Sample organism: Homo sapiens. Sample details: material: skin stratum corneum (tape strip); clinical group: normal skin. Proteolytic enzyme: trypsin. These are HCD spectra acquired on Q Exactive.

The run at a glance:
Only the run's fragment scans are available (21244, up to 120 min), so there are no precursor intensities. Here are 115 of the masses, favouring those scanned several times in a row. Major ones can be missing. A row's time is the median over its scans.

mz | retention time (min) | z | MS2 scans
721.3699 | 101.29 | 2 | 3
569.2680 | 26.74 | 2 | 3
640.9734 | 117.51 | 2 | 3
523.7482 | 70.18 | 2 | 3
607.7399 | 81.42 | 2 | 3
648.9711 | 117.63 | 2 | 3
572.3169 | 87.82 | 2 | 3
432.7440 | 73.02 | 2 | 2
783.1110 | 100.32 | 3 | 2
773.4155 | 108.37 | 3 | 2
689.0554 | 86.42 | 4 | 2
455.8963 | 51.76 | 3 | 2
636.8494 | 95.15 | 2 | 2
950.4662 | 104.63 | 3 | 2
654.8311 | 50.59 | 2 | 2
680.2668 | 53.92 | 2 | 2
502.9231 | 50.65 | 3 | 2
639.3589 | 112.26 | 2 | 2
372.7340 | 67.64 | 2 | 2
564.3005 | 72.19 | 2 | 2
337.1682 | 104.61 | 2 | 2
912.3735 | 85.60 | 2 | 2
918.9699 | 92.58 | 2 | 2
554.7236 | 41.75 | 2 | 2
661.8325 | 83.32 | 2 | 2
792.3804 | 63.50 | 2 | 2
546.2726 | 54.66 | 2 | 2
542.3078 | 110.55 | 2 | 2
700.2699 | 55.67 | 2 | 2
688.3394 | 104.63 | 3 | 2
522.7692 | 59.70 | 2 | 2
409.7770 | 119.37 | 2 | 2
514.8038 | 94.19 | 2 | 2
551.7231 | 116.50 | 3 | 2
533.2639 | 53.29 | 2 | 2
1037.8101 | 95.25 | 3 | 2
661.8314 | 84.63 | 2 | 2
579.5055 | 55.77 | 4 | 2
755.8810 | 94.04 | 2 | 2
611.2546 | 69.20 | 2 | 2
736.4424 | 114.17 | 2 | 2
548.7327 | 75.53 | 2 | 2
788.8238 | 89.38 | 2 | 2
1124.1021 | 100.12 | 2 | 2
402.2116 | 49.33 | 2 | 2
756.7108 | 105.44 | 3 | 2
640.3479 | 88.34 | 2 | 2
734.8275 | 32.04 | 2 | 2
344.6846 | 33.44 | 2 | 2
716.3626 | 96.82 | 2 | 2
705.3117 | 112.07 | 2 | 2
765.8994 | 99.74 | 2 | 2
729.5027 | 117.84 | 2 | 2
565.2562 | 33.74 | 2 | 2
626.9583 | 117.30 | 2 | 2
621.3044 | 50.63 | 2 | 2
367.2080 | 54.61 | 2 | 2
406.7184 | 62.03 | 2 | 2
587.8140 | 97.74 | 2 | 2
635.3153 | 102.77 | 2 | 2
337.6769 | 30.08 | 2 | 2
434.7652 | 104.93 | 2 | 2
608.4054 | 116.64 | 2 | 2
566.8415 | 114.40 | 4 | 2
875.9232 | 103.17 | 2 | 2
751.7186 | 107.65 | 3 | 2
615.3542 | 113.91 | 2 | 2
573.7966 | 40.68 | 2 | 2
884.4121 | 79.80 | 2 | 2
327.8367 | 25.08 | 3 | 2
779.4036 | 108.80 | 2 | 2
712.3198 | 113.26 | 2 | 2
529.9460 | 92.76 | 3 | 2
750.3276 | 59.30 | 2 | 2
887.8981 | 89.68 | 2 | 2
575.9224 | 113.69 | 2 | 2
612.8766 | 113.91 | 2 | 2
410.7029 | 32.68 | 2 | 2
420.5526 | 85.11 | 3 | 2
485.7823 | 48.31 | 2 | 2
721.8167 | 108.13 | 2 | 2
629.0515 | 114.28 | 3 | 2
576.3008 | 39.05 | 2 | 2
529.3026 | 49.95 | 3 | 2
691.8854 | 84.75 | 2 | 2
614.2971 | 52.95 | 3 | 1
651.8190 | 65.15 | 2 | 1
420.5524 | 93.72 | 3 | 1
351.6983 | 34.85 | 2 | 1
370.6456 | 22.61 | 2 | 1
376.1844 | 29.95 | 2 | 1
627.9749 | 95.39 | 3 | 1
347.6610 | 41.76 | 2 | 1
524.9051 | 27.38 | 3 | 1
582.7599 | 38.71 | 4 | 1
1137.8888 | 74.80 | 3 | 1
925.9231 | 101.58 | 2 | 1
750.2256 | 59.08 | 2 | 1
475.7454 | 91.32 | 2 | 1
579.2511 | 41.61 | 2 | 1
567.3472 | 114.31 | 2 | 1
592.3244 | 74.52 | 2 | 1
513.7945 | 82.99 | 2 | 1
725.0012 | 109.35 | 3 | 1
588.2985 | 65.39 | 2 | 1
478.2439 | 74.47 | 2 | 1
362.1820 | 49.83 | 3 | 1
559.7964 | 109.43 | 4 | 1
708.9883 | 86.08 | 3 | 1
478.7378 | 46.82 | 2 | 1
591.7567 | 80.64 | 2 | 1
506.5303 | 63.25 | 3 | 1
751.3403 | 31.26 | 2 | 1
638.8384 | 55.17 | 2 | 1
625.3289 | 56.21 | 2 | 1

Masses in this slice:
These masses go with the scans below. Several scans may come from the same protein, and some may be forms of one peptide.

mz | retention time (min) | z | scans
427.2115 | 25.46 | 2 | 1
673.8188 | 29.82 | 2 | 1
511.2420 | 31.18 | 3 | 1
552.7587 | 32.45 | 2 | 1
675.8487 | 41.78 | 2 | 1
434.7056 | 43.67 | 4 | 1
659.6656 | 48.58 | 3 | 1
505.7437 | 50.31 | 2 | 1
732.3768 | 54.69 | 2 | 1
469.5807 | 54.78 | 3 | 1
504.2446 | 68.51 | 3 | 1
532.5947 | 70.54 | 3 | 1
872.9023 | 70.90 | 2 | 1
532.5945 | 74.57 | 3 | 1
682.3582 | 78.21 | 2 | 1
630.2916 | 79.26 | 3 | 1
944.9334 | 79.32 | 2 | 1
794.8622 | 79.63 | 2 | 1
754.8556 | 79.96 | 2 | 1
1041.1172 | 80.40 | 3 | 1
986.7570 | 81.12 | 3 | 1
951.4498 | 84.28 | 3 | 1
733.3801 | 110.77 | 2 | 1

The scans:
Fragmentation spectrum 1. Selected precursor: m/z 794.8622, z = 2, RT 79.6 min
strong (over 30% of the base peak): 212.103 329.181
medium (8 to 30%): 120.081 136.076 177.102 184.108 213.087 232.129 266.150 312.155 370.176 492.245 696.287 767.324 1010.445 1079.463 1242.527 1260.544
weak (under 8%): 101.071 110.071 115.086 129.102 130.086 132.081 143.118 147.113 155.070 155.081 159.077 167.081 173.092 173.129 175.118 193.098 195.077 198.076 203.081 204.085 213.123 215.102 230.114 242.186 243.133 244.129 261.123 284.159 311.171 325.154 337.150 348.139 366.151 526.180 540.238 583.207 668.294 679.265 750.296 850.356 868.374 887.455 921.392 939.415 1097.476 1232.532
Marked peaks:
mz,ion
232.129,y2 +NV
329.181,y3 +P
492.245,y4 +Y
366.151,b3 +NNH
526.180,b4 +C(cam)
583.207,b5 +G
696.287,b6 +I
767.324,b7 +A
868.374,b8 +T
939.415,b9 +A
1010.445,b10 +A
1097.476,b11 +S
1260.544,b12 +Y
215.102,y2-NH3
311.171,y3-H2O
312.155,y3-NH3
348.139,b3-H2O
679.265,b6-NH3
750.296,b7-NH3
850.356,b8-H2O
921.392,b9-H2O
1079.463,b11-H2O
540.238,b11-H2O++
1242.527,b12-H2O
668.294,a6
155.081,internal AT-H2O
159.077,internal AS
173.092,internal AT
184.108,internal PN-CO
212.103,internal PN
230.114,internal AAS
244.129,internal ATA
261.123,internal YP
110.071,H immonium
136.076,Y immonium
Best hit: NNHC(cam)GIATAASYPNV
Est. probability: 99%
From: Cathepsin L2 (CTSV, O60911)

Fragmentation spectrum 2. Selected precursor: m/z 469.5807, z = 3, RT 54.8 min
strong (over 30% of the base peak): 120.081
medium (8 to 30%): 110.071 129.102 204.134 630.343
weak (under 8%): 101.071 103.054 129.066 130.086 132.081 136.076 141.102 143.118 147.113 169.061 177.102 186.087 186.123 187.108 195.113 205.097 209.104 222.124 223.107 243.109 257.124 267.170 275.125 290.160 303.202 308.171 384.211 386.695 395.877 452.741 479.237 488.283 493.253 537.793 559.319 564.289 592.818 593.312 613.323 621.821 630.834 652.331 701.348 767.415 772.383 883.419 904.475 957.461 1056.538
Marked peaks:
mz,ion
147.113,y1 +K
204.134,y2 +G
303.202,y3 +V
488.283,y5 +GQ
559.319,y6 +A
767.415,y8 +HA
384.211,y8++
904.475,y9 +H
452.741,y9++
537.793,y11++ +GI
205.097,b2 +FG
129.102,y1-H2O
130.086,y1-NH3
186.123,y2-H2O
187.108,y2-NH3
593.312,y12-NH3++
177.102,a2
129.066,internal AG
186.087,internal GQ
209.104,internal HA
243.109,internal GQG
257.124,internal AGQ
275.125,internal HH
308.171,internal GIH
101.071,Q immonium
110.071,H immonium
120.081,F immonium
Best hit: FGQGIHHAAGQVGK
Est. probability: 99%
From: Suprabasin (SBSN, Q6UWP8)

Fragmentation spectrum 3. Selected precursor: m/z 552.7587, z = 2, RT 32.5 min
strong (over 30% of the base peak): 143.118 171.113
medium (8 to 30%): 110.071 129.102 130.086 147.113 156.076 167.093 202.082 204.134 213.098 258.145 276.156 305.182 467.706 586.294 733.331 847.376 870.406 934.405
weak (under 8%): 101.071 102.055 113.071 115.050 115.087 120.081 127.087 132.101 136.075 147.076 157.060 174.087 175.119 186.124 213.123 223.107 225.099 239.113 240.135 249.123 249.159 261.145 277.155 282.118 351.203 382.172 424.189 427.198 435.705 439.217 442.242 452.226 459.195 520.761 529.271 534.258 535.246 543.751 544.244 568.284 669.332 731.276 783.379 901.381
Marked peaks:
mz,ion
147.113,y1 +K
204.134,y2 +G
305.182,y3 +T
442.242,y4 +H
529.271,y5 +S
586.294,y6 +G
733.331,y7 +M(ox)
847.376,y8 +N
424.189,y8++
934.405,y9 +S
467.706,y9++
171.113,b2 +GL
258.145,b3 +S
901.381,b9
129.102,y1-H2O
130.086,y1-NH3
186.124,y2-H2O
568.284,y6-H2O
669.332,y7-CH4SO
783.379,y8-CH4SO
870.406,y9-CH4SO
435.705,y9-CH4SO++
459.195,y9-NH3++
240.135,b3-H2O
143.118,a2
520.761,p-CH4SO++
543.751,p-H2O++
544.244,p-NH3++
174.087,internal SN-CO
202.082,internal SN
225.099,internal SH
239.113,internal HT
282.118,internal GSH
110.071,H immonium
Best hit: GLSNM(ox)GSHTGK
Est. probability: 99%
From: Suprabasin (SBSN, Q6UWP8)

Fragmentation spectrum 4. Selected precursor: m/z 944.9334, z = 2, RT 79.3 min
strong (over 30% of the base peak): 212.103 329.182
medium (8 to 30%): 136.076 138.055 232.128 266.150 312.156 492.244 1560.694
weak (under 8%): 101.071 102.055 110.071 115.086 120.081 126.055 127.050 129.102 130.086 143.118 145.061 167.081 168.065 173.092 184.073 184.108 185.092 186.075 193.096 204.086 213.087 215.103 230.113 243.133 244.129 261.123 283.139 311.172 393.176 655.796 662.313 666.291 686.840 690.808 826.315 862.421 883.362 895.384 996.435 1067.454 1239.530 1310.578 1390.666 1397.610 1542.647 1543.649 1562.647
Marked peaks:
mz,ion
232.128,y2 +NV
329.182,y3 +P
492.244,y4 +Y
244.129,b2 +DK
666.291,b5 +NNH(cam)
826.315,b6 +C(cam)
883.362,b7 +G
996.435,b8 +I
1067.454,b9 +A
1239.530,b11 +TA
1310.578,b12 +A
655.796,b12++
1397.610,b13 +S
1560.694,b14 +Y
215.103,y2-NH3
311.172,y3-H2O
312.156,y3-NH3
690.808,b13-NH3++
1542.647,b14-H2O
1543.649,b14-NH3
173.092,internal AT
184.108,internal PN-CO
212.103,internal PN
230.113,internal AAS
261.123,internal YP
393.176,internal AASY
110.071,H immonium
136.076,Y immonium
Best hit: DKNNH(cam)C(cam)GIATAASYPNV
Est. probability: 45%
Alternatives: (cam)-DKNNHC(cam)GIATAASYPNV 25%
From: Cathepsin L2 (CTSV, O60911), if the peptide is right

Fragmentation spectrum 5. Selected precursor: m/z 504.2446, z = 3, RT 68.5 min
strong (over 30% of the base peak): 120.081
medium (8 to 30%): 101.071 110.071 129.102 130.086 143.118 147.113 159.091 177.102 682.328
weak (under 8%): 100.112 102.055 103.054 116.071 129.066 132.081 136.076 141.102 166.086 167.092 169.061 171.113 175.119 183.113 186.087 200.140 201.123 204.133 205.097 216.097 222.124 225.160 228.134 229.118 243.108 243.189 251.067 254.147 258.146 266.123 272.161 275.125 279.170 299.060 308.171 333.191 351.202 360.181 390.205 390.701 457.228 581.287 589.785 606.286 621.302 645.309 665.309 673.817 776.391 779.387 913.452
Marked peaks:
mz,ion
147.113,y1 +K
333.191,y2 +W
606.286,y5 +SEG
776.391,y7 +GL
913.452,y8 +H
457.228,y8++
589.785,y11++ +GAH
682.328,y13++ +GQ
205.097,b2 +FG
129.102,y1-H2O
130.086,y1-NH3
645.309,y12-NH3++
177.102,a2
129.066,internal GA
143.118,internal GL-CO
171.113,internal GL
183.113,internal LS-H2O
186.087,internal GQ
201.123,internal LS
243.108,internal GQG
258.146,internal GLS
266.123,internal GAH
275.125,internal HH
308.171,internal HGL
101.071,Q immonium
102.055,E immonium
110.071,H immonium
120.081,F immonium
159.091,W immonium
Best hit: FGQGAHHGLSEGWK
Est. probability: 99%
From: Suprabasin (SBSN, Q6UWP8)

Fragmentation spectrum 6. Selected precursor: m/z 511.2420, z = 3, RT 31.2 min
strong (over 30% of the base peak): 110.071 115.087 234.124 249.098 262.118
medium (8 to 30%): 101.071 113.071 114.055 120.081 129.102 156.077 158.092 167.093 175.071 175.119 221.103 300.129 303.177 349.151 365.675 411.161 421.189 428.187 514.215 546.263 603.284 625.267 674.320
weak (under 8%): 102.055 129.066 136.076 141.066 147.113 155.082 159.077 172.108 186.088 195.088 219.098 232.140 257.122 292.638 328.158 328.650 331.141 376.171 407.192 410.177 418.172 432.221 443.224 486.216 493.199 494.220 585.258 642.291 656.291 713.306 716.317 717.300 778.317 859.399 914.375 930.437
Marked peaks:
mz,ion
175.119,y1 +R
232.140,y2 +G
303.177,y3 +A
432.221,y4 +E
546.263,y5 +N
603.284,y6 +G
674.320,y7 +A
859.399,y9 +GQ
930.437,y10 +A
186.088,b2 +QG
257.122,b3 +A
365.675,b8++
376.171,b4-H2O
514.215,b5-NH3
585.258,b6-NH3
292.638,b6-H2O++
656.291,b7-NH3
328.158,b7-H2O++
328.650,b7-NH3++
713.306,b8-NH3
421.189,b9-NH3++
101.071,a1
158.092,a2
102.055,E immonium
110.071,H immonium
Best hit: QGAHHAAGQAGNEAGR
Est. probability: 99%
From: Suprabasin (SBSN, Q6UWP8)

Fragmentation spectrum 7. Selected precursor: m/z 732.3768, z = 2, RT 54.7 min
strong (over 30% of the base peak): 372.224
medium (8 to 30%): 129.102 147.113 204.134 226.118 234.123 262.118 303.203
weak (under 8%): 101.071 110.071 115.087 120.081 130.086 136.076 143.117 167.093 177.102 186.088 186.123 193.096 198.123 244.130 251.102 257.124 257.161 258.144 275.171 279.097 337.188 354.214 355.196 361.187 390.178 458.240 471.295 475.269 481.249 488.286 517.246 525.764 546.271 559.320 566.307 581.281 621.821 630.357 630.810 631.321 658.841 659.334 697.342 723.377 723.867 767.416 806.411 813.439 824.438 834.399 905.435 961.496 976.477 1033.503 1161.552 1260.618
Compared with scan 2, the neutral mass is about 57.02 Da heavier. Recurring here: scan 2's y1, y2, y3, y5, y6 and y8. Shifted by that mass, divided by the ion's charge: that scan's y9 to 961.496, y9++ to 481.249, y11++ to 566.307.
Marked peaks:
mz,ion
147.113,y1 +K
204.134,y2 +G
303.203,y3 +V
488.286,y5 +GQ
559.320,y6 +A
630.357,y7 +A
767.416,y8 +H
961.496,y9 +H(cam)
481.249,y9++
566.307,y11++ +GI
658.841,y13++ +GQ
390.178,b4
697.342,b6 +IH(cam)
834.399,b7 +H
905.435,b8 +A
976.477,b9 +A
1033.503,b10 +G
517.246,b10++
1161.552,b11 +Q
581.281,b11++
1260.618,b12 +V
630.810,b12++
659.334,b13++ +G
129.102,y1-H2O
130.086,y1-NH3
186.123,y2-H2O
621.821,b12-H2O++
177.102,a2
806.411,a7
723.377,p-H2O++
723.867,p-NH3++
257.124,internal AGQ
101.071,Q immonium
110.071,H immonium
120.081,F immonium
Best hit: FGQGIH(cam)HAAGQVGK
Est. probability: 70%
From: Suprabasin (SBSN, Q6UWP8), if the peptide is right

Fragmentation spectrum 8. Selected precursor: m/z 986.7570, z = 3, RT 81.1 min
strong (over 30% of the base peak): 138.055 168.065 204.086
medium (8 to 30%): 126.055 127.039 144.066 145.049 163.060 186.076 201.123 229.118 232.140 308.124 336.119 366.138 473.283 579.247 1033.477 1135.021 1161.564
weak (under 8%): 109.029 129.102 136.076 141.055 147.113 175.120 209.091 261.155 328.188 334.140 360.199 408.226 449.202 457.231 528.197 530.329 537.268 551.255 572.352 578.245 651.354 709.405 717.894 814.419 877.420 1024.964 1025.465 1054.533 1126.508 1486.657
Marked peaks:
mz,ion
175.120,y1 +R
232.140,y2 +G
360.199,y3 +Q
473.283,y4 +L
572.352,y5 +V
709.405,y6 +H
1054.533,y10
229.118,b2 +DI
328.188,b3 +V
457.231,b4 +E
201.123,a2
138.055,HexNAc fragment oxonium
144.066,HexNAc fragment oxonium
168.065,HexNAc-2H2O oxonium
186.076,HexNAc-H2O oxonium
204.086,HexNAc oxonium
366.138,HexHexNAc oxonium
528.197,Hex2HexNAc oxonium
1033.477,Y0++
1135.021,Y1++
136.076,Y immonium
Best hit: DIVEYYNDSNGSHVLQGR with an N-glycan of composition HexNAc2Hex3 (+892.317 Da); the site is not settled
Est. probability: 90%
From: Zinc-alpha-2-glycoprotein (AZGP1, P25311)

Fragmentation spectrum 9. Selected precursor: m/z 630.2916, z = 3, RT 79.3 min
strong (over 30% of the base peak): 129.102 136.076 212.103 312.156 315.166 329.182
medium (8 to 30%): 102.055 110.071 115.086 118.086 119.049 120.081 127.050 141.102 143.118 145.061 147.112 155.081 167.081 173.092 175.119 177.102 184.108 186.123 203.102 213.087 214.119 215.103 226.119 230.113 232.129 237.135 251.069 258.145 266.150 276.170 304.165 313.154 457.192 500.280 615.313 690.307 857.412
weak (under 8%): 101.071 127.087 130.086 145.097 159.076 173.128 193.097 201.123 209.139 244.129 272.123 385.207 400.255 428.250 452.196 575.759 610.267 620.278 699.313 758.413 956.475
Marked peaks:
mz,ion
118.086,y1 +V
232.129,y2 +N
329.182,y3 +P
244.129,b2 +DK
620.278,b11++
699.313,b13++ +AS
214.119,y2-H2O
215.103,y2-NH3
312.156,y3-NH3
226.119,b2-H2O
575.759,b10-H2O++
690.307,b13-H2O++
212.103,internal AAS-H2O
230.113,internal AAS
315.166,internal ATAA
110.071,H immonium
136.076,Y immonium
Best hit: DKNNH(cam)C(cam)GIATAASYPNV
Est. probability: 25%
From: Cathepsin L2 (CTSV, O60911), if the peptide is right

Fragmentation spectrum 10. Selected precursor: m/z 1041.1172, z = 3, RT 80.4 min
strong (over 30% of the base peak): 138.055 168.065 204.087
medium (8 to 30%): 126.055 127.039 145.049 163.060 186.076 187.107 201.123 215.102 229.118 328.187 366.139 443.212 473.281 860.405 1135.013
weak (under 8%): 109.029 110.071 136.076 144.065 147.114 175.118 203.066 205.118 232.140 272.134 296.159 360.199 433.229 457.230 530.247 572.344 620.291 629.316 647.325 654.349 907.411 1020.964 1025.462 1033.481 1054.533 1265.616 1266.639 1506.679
Marked peaks: no ion series assigned
Best hit: not identified

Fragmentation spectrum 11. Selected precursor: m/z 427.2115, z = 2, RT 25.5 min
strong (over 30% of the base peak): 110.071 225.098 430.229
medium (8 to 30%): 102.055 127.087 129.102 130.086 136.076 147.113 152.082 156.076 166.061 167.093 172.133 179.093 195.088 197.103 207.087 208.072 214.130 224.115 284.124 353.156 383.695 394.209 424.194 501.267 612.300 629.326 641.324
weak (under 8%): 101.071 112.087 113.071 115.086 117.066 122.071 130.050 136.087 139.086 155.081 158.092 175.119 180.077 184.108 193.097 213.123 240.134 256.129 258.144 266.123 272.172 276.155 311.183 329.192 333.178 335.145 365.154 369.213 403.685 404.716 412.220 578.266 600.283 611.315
Marked peaks:
mz,ion
147.113,y1 +K
276.155,y2 +E
333.178,y3 +G
430.229,y4 +P
501.267,y5 +A
629.326,y6 +Q
383.695,y7++ +H
225.098,b2 +SH
353.156,b3 +Q
424.194,b4 +A
578.266,b6 +PG
129.102,y1-H2O
130.086,y1-NH3
258.144,y2-H2O
412.220,y4-H2O
611.315,y6-H2O
612.300,y6-NH3
207.087,b2-H2O
335.145,b3-H2O
197.103,a2
127.087,internal PG-CO
155.081,internal PG
266.123,internal HQ
284.124,internal PGE
101.071,Q immonium
102.055,E immonium
110.071,H immonium
Best hit: SHQAPGEK
Est. probability: 99%
From: Zinc-alpha-2-glycoprotein (AZGP1, P25311)

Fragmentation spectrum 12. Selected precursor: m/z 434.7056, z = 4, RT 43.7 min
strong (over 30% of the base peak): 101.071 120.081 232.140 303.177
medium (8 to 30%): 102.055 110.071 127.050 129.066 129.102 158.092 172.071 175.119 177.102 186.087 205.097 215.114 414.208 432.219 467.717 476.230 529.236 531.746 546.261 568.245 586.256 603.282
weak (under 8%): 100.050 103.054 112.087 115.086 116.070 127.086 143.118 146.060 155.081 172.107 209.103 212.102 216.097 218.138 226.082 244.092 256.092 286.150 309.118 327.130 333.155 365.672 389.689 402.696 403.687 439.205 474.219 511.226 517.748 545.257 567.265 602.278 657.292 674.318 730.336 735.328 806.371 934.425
Compared with scan 6, the neutral mass is about 204.09 Da heavier. The peaks in common include that scan's y1, y2, y3, y4, y5, y6 and y7. Moved by the same mass, divided by the ion's charge: scan 6's b8++ to 467.717 (b10++ here).
Marked peaks:
mz,ion
175.119,y1 +R
232.140,y2 +G
303.177,y3 +A
432.219,y4 +E
546.261,y5 +N
603.282,y6 +G
674.318,y7 +A
205.097,b2 +FG
333.155,b3 +Q
735.328,b7
806.371,b8 +A
403.687,b8++
439.205,b9++ +A
934.425,b10 +G
467.717,b10++
531.746,b11++ +Q
567.265,b12++ +A
158.092,y1-NH3
215.114,y2-NH3
286.150,y3-NH3
414.208,y4-H2O
529.236,y5-NH3
586.256,y6-NH3
657.292,y7-NH3
177.102,a2
129.066,internal GA
172.071,internal GN
186.087,internal GQ
209.103,internal AH
216.097,internal NE-CO
226.082,internal NE-H2O
244.092,internal NE
101.071,Q immonium
102.055,E immonium
110.071,H immonium
112.087,R-NH3 immonium
120.081,F immonium
Best hit: FGQGAHHAAGQAGNEAGR
Est. probability: 99%
From: Suprabasin (SBSN, Q6UWP8)

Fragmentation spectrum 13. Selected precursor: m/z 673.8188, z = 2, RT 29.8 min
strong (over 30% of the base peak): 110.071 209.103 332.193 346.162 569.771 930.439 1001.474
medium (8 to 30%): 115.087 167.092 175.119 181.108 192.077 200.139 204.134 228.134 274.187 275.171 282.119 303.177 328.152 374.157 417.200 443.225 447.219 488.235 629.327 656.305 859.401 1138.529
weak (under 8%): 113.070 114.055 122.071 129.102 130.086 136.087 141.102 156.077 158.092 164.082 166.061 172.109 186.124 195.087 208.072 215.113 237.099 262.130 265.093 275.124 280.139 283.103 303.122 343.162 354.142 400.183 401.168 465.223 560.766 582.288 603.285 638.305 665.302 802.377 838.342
Relative to scan 6, this peptide measures about 185.08 Da lighter. The peaks in common include scan 6's y1, y3, y6, y9 and y10.
Marked peaks:
mz,ion
175.119,y1 +R
303.177,y3 +AG
603.285,y6 +GNE
802.377,y8 +QA
859.401,y9 +G
930.439,y10 +A
1001.474,y11 +A
1138.529,y12 +H
569.771,y12++
638.305,y13++ +H
209.103,b2 +AH
346.162,b3 +H
417.200,b4 +A
488.235,b5 +A
158.092,y1-NH3
215.113,y2-NH3
656.305,y7-H2O
560.766,y12-H2O++
328.152,b3-H2O
181.108,a2
665.302,p-NH3++
275.124,internal HH
280.139,internal HAA
110.071,H immonium
Best hit: AHHAAGQAGNEAGR
Est. probability: 99%
From: Suprabasin (SBSN, Q6UWP8)

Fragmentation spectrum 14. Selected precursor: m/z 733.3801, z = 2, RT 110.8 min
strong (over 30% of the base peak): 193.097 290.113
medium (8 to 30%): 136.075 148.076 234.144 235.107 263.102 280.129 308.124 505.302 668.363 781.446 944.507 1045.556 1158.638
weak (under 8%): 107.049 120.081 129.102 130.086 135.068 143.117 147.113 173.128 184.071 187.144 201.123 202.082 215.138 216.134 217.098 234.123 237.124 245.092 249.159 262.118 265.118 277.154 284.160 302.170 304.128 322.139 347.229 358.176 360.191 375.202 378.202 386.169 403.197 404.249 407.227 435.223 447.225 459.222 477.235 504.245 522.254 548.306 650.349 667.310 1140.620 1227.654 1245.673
Marked peaks:
mz,ion
147.113,y1 +K
234.144,y2 +S
347.229,y3 +L
404.249,y4 +G
505.302,y5 +T
668.363,y6 +Y
781.446,y7 +I
944.507,y8 +Y
1045.556,y9 +T
1158.638,y10 +L
1245.673,y11 +S
308.124,b2 +(cam)-YS
522.254,b4 +LT
129.102,y1-H2O
130.086,y1-NH3
216.134,y2-H2O
650.349,y6-H2O
1140.620,y10-H2O
1227.654,y11-H2O
290.113,b2-H2O
403.197,b3-H2O
504.245,b4-H2O
667.310,b5-H2O
193.097,a1
280.129,a2
173.128,internal SL-CO
187.144,internal LT-CO
201.123,internal SL
215.138,internal LT
237.124,internal TY-CO
249.159,internal YI-CO
265.118,internal TY
277.154,internal YI
284.160,internal SLT-H2O
302.170,internal SLT
304.128,internal YTG-H2O
322.139,internal YTG
360.191,internal LTY-H2O
378.202,internal LTY
435.223,internal IYTG
136.075,Y immonium
Best hit: (cam)-YSLTYIYTGLSK
Est. probability: 80%
From: Zinc-alpha-2-glycoprotein (AZGP1, P25311), if the peptide is right

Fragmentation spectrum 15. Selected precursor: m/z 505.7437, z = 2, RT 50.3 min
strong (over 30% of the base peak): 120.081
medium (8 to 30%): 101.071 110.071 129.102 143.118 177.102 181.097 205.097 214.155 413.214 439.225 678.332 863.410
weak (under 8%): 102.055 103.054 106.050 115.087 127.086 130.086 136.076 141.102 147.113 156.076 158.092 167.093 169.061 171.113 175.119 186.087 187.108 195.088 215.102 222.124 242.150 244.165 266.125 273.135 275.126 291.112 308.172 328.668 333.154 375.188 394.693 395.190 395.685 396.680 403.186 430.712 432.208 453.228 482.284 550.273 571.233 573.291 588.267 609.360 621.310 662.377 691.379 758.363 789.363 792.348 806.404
Against scan 5, the neutral mass is about 500.24 Da lighter. Recurring here: scan 5's b2. Moved by the same mass, divided by the ion's charge: that scan's y5 to 106.050 (y1 here), y8 to 413.214 (y4 here), y13++ to 432.208 (y9++ here).
Marked peaks:
mz,ion
106.050,y1 +S
413.214,y4 +HGL
550.273,y5 +H
621.310,y6 +A
678.332,y7 +G
863.410,y9 +GQ
432.208,y9++
205.097,b2 +FG
333.154,b3 +Q
792.348,b8
396.680,b8++
789.363,y8-NH3
394.693,y8-H2O++
177.102,a2
143.118,internal GL-CO
158.092,internal GQ-CO
167.093,internal HG-CO
171.113,internal GL
186.087,internal GQ
195.088,internal HG
266.125,internal GAH
275.126,internal HH
308.172,internal HGL
403.186,internal GAHH
101.071,Q immonium
110.071,H immonium
120.081,F immonium
Best hit: FGQGAHHGLS
Est. probability: 99%
From: Suprabasin (SBSN, Q6UWP8)

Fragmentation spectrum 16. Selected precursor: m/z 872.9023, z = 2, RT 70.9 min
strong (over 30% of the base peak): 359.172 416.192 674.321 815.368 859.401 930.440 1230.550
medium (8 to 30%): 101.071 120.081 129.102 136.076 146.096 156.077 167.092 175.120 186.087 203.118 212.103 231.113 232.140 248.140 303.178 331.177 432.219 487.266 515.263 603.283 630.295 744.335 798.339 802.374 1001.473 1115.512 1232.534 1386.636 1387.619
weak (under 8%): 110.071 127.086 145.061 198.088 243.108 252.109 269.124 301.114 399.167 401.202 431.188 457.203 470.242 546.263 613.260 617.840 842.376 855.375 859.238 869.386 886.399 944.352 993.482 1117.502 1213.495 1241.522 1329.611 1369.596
Marked peaks:
mz,ion
175.120,y1 +R
232.140,y2 +G
303.178,y3 +A
432.219,y4 +E
546.263,y5 +N
603.283,y6 +G
674.321,y7 +A
802.374,y8 +Q
859.401,y9 +G
930.440,y10 +A
1001.473,y11 +A
1115.512,y12 +N
1230.550,y13 +D
1329.611,y14 +V
1386.636,y15 +G
231.113,b2 +(+26)-FG
359.172,b3 +Q
416.192,b4 +G
515.263,b5 +V
630.295,b6 +D
744.335,b7 +N
815.368,b8 +A
886.399,b9 +A
842.376,y9-NH3
1369.596,y15-NH3
399.167,b4-NH3
613.260,b6-NH3
798.339,b8-NH3
869.386,b9-NH3
146.096,a1
203.118,a2
331.177,a3
487.266,a5
186.087,internal GQ
243.108,internal GQG
301.114,internal DNA
101.071,Q immonium
120.081,F immonium
Best hit: (+26)-FGQGVDNAAGQAGNEAGR
Est. probability: 85%
From: Suprabasin (SBSN, Q6UWP8)

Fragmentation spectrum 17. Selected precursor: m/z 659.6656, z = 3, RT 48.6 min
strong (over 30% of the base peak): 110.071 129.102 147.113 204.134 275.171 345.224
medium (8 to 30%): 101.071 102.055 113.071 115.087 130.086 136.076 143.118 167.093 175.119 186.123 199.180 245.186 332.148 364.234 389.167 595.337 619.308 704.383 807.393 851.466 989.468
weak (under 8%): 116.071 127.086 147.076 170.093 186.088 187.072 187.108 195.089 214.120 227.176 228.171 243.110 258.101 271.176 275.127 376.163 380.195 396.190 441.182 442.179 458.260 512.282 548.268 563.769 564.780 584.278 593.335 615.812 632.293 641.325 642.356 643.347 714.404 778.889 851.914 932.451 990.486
Marked peaks:
mz,ion
147.113,y1 +K
204.134,y2 +G
275.171,y3 +A
548.268,y6 +GSE
619.308,y7 +A
932.451,y10 +ANQ
989.468,y11 +G
563.769,y12++ +H
632.293,y13++ +H
807.393,y16++ +H(cam)GV
584.278,y17+++ +H
227.176,b2 +LI
364.234,b3 +H
714.404,b6 +H(cam)GV
851.466,b7 +H
615.812,b11++
851.914,b16++
129.102,y1-H2O
130.086,y1-NH3
186.123,y2-H2O
187.108,y2-NH3
778.889,b15-NH3++
199.180,a2
167.093,internal HG-CO
186.088,internal AN
195.089,internal HG
243.110,internal NQ
275.127,internal HH
332.148,internal HH(cam)
389.167,internal HH(cam)G
101.071,Q immonium
102.055,E immonium
110.071,H immonium
Best hit: LIHH(cam)GVHHGANQAGSEAGK
Est. probability: 70%
From: Suprabasin (SBSN, Q6UWP8), if the peptide is right

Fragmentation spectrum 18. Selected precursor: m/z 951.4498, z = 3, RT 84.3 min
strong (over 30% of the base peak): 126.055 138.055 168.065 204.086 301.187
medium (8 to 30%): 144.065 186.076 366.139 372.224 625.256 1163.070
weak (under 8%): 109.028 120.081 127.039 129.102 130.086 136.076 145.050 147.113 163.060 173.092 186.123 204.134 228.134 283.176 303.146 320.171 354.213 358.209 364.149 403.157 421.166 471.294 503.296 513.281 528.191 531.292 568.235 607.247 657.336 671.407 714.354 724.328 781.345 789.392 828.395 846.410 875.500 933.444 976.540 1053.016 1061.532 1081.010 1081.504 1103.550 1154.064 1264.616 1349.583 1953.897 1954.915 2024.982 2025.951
Marked peaks:
mz,ion
147.113,y1 +K
204.134,y2 +G
301.187,y3 +P
372.224,y4 +A
471.294,y5 +V
671.407,y7 +TV
875.500,y9 +GF
976.540,y10 +T
320.171,b2 +YR
846.410,b7
129.102,y1-H2O
130.086,y1-NH3
186.123,y2-H2O
283.176,y3-H2O
354.213,y4-H2O
303.146,b2-NH3
828.395,b7-H2O
138.055,HexNAc fragment oxonium
144.065,HexNAc fragment oxonium
168.065,HexNAc-2H2O oxonium
186.076,HexNAc-H2O oxonium
204.086,HexNAc oxonium
366.139,HexHexNAc oxonium
528.191,Hex2HexNAc oxonium
1061.532,Y0++
1163.070,Y1++
1264.616,Y2++
120.081,F immonium
136.076,Y immonium
Best hit: YRPENSVAN(HexNAc2Hex2)DTGFTVVAPGK
Est. probability: 90%
From: Cathepsin L2 (CTSV, O60911)

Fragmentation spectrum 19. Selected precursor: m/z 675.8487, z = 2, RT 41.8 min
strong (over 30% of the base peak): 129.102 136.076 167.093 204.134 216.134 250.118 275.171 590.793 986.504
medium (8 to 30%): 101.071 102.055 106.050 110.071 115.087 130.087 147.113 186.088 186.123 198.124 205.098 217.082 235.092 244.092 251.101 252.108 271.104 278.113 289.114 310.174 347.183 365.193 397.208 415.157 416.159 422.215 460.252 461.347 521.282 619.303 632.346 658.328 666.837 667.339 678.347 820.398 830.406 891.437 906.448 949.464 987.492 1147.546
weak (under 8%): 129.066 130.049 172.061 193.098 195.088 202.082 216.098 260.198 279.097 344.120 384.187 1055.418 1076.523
Marked peaks:
mz,ion
147.113,y1 +K
204.134,y2 +G
275.171,y3 +A
460.252,y5 +GQ
830.406,y9
986.504,y11 +GV
590.793,y12++ +H(cam)
619.303,y13++ +G
365.193,b3 +LGH(cam)
422.215,b4 +G
521.282,b5 +V
820.398,b8 +NNA
891.437,b9 +A
1076.523,b11 +GQ
1147.546,b12 +A
129.102,y1-H2O
130.087,y1-NH3
186.123,y2-H2O
347.183,b3-H2O
666.837,p-H2O++
667.339,p-NH3++
101.071,Q immonium
110.071,H immonium
Best hit: LGH(cam)GVNNAAGQAGK
Est. probability: 70%
From: a variant or close relative of Suprabasin (SBSN, Q6UWP8), if the peptide is right

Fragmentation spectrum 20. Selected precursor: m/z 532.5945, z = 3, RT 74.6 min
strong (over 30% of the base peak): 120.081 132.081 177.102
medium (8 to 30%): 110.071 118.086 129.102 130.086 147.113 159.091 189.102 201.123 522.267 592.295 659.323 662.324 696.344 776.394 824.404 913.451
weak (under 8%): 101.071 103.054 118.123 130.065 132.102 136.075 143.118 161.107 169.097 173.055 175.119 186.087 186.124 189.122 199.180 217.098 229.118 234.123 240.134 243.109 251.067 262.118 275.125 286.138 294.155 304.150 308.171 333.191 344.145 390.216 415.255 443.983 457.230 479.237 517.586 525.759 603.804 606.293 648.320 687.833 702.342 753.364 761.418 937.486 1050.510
Marked peaks:
mz,ion
147.113,y1 +K
333.191,y2 +W
390.216,y3 +G
606.293,y5 +SE
776.394,y7 +GL
913.451,y8 +H
457.230,y8++
1050.510,y9 +H
525.759,y9++
603.804,y11++ +GV
696.344,y13++ +GQ
262.118,b2 +(cam)-FG
129.102,y1-H2O
130.086,y1-NH3
702.342,y6-NH3
659.323,y12-NH3++
687.833,y13-NH3++
177.102,a1
234.123,a2
186.087,internal GQ
201.123,internal LS
243.109,internal GQG
275.125,internal HH
294.155,internal GVH
308.171,internal HGL
101.071,Q immonium
110.071,H immonium
120.081,F immonium
159.091,W immonium
Best hit: (cam)-FGQGVHHGLSEGWK
Est. probability: 85%
From: Suprabasin (SBSN, Q6UWP8)

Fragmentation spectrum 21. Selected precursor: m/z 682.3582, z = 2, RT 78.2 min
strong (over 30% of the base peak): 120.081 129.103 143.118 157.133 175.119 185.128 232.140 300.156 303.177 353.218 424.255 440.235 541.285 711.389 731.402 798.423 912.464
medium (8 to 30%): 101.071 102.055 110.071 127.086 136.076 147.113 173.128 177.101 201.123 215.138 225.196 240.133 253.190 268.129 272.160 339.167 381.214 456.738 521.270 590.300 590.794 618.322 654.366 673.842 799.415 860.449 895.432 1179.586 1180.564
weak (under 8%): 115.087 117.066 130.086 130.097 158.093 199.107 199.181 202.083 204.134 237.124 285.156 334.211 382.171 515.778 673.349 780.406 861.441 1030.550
Marked peaks:
mz,ion
175.119,y1 +R
232.140,y2 +G
303.177,y3 +A
440.235,y4 +H
541.285,y5 +T
654.366,y6 +I
711.389,y7 +G
798.423,y8 +S
912.464,y9 +N
456.738,y9++
1179.586,y12 +D(-h2o)GI
590.300,y12++
185.128,b2 +AL
339.167,b4 +D(-h2o)G
158.093,y1-NH3
780.406,y8-H2O
895.432,y9-NH3
157.133,a2
673.349,p-H2O++
673.842,p-NH3++
202.083,internal NS
215.138,internal IT
268.129,internal LD(-h2o)G
272.160,internal GIT
285.156,internal GIN
381.214,internal LD(-h2o)GI
382.171,internal D(-h2o)GIN
110.071,H immonium
Best hit: ALD(-h2o)GINSGITHAGR
Est. probability: 60%
From: Suprabasin (SBSN, Q6UWP8), if the peptide is right

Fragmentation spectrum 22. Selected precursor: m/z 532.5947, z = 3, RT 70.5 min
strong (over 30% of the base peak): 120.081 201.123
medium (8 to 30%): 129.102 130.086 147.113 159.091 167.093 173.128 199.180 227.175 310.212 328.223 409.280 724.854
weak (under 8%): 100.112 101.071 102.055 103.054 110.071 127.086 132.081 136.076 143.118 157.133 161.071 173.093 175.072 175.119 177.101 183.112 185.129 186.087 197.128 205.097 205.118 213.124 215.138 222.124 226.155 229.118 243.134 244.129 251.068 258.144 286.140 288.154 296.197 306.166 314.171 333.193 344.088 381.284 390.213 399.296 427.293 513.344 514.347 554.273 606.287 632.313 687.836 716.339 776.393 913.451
The same precursor as scan 20, but 4 min earlier. A modification may sit on another residue here, which would move the fragments between the two sites. Recurring here: that scan's y1, y2, y3, y5, y7 and y8.
Marked peaks:
mz,ion
147.113,y1 +K
333.193,y2 +W
390.213,y3 +G
606.287,y5 +SE
776.393,y7 +GL
913.451,y8 +H
554.273,y9++ +H(cam)
632.313,y11++ +GV
724.854,y13++ +GQ
205.097,b2 +FG
129.102,y1-H2O
130.086,y1-NH3
687.836,y12-NH3++
177.101,a2
258.144,internal GLS
101.071,Q immonium
102.055,E immonium
110.071,H immonium
120.081,F immonium
159.091,W immonium
Best hit: FGQGVH(cam)HGLSEGWK
Est. probability: 70%
From: Suprabasin (SBSN, Q6UWP8), if the peptide is right

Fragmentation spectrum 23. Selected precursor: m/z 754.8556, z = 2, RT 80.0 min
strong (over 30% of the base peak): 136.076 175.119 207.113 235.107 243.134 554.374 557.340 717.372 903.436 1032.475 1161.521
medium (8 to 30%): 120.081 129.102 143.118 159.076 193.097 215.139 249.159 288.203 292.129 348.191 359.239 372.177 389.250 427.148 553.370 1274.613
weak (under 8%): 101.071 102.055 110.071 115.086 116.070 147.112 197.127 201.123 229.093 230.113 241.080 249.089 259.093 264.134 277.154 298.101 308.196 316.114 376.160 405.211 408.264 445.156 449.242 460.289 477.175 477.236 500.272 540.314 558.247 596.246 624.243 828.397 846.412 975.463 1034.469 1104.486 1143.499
Marked peaks:
mz,ion
175.119,y1 +R
288.203,y2 +L
389.250,y3 +T
460.289,y4 +A
557.340,y5 +P
717.372,y6 +C(cam)
903.436,y7 +E(cam)
1032.475,y8 +E
1161.521,y9 +E
1274.613,y10 +L
235.107,b2 +AY
348.191,b3 +L
477.236,b4 +E
540.314,y5-NH3
1143.499,y9-H2O
207.113,a2
449.242,a4
197.127,internal TL-H2O
215.139,internal TL
241.080,internal EE-H2O
243.134,internal LE
249.159,internal YL-CO
259.093,internal EE
277.154,internal YL
298.101,internal EE(cam)-H2O
316.114,internal EE(cam)
372.177,internal LEE
427.148,internal EEE(cam)-H2O
445.156,internal EEE(cam)
102.055,E immonium
136.076,Y immonium
Best hit: AYLEEE(cam)C(cam)PATLR
Est. probability: 40%
Alternatives: AYLEE(cam)EC(cam)PATLR 35%
From: Zinc-alpha-2-glycoprotein (AZGP1, P25311), if the peptide is right

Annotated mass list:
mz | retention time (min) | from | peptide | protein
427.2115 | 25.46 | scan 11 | SHQAPGEK | AZGP1
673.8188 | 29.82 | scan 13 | AHHAAGQAGNEAGR | SBSN
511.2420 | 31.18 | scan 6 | QGAHHAAGQAGNEAGR | SBSN
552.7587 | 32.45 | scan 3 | GLSNM(ox)GSHTGK | SBSN
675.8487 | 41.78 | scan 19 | LGH(cam)GVNNAAGQAGK (uncertain) | a variant or close relative of SBSN, if the peptide is right
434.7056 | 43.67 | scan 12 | FGQGAHHAAGQAGNEAGR | SBSN
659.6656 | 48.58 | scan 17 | LIHH(cam)GVHHGANQAGSEAGK (uncertain) | SBSN, if the peptide is right
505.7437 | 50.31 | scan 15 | FGQGAHHGLS | SBSN
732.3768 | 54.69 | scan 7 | FGQGIH(cam)HAAGQVGK (uncertain) | SBSN, if the peptide is right
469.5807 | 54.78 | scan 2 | FGQGIHHAAGQVGK | SBSN
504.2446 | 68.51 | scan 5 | FGQGAHHGLSEGWK | SBSN
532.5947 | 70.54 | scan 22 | FGQGVH(cam)HGLSEGWK (uncertain) | SBSN, if the peptide is right
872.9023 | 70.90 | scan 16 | (+26)-FGQGVDNAAGQAGNEAGR | SBSN
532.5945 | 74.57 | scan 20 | (cam)-FGQGVHHGLSEGWK | SBSN
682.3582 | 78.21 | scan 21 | ALD(-h2o)GINSGITHAGR (uncertain) | SBSN, if the peptide is right
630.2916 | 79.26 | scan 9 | DKNNH(cam)C(cam)GIATAASYPNV (only a guess) | CTSV, if the peptide is right
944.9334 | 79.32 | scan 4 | DKNNH(cam)C(cam)GIATAASYPNV (only a guess) | CTSV, if the peptide is right
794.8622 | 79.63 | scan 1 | NNHC(cam)GIATAASYPNV | CTSV
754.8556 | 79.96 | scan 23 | AYLEEE(cam)C(cam)PATLR (only a guess) | AZGP1, if the peptide is right
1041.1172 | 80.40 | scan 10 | unknown | -
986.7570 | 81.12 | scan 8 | DIVEYYNDSNGSHVLQGR with an N-glycan of composition HexNAc2Hex3 (+892.317 Da) (unlocalised) | AZGP1
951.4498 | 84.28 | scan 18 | YRPENSVAN(HexNAc2Hex2)DTGFTVVAPGK | CTSV
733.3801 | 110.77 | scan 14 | (cam)-YSLTYIYTGLSK (uncertain) | AZGP1, if the peptide is right

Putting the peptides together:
- Scans 1 and 18: 2 peptides of Cathepsin L2 (CTSV, O60911). These scans cover residues 213-232 and 320-334 of its 334 residues. Scans 4 and 9 may belong here too.
- Scans 2, 3, 5, 6, 12, 13, 15, 16 and 20: 9 peptides of Suprabasin (SBSN, Q6UWP8). These scans cover residues 71-81, 152-169, 206-219, 224-237 and 242-273 of its 590 residues. Scans 7, 17, 19, 21 and 22 may belong here too.
- Scans 8 and 11: 2 peptides of Zinc-alpha-2-glycoprotein (AZGP1, P25311). These scans cover residues 103-120 and 213-220 of its 298 residues. Scans 14 and 23 may belong here too.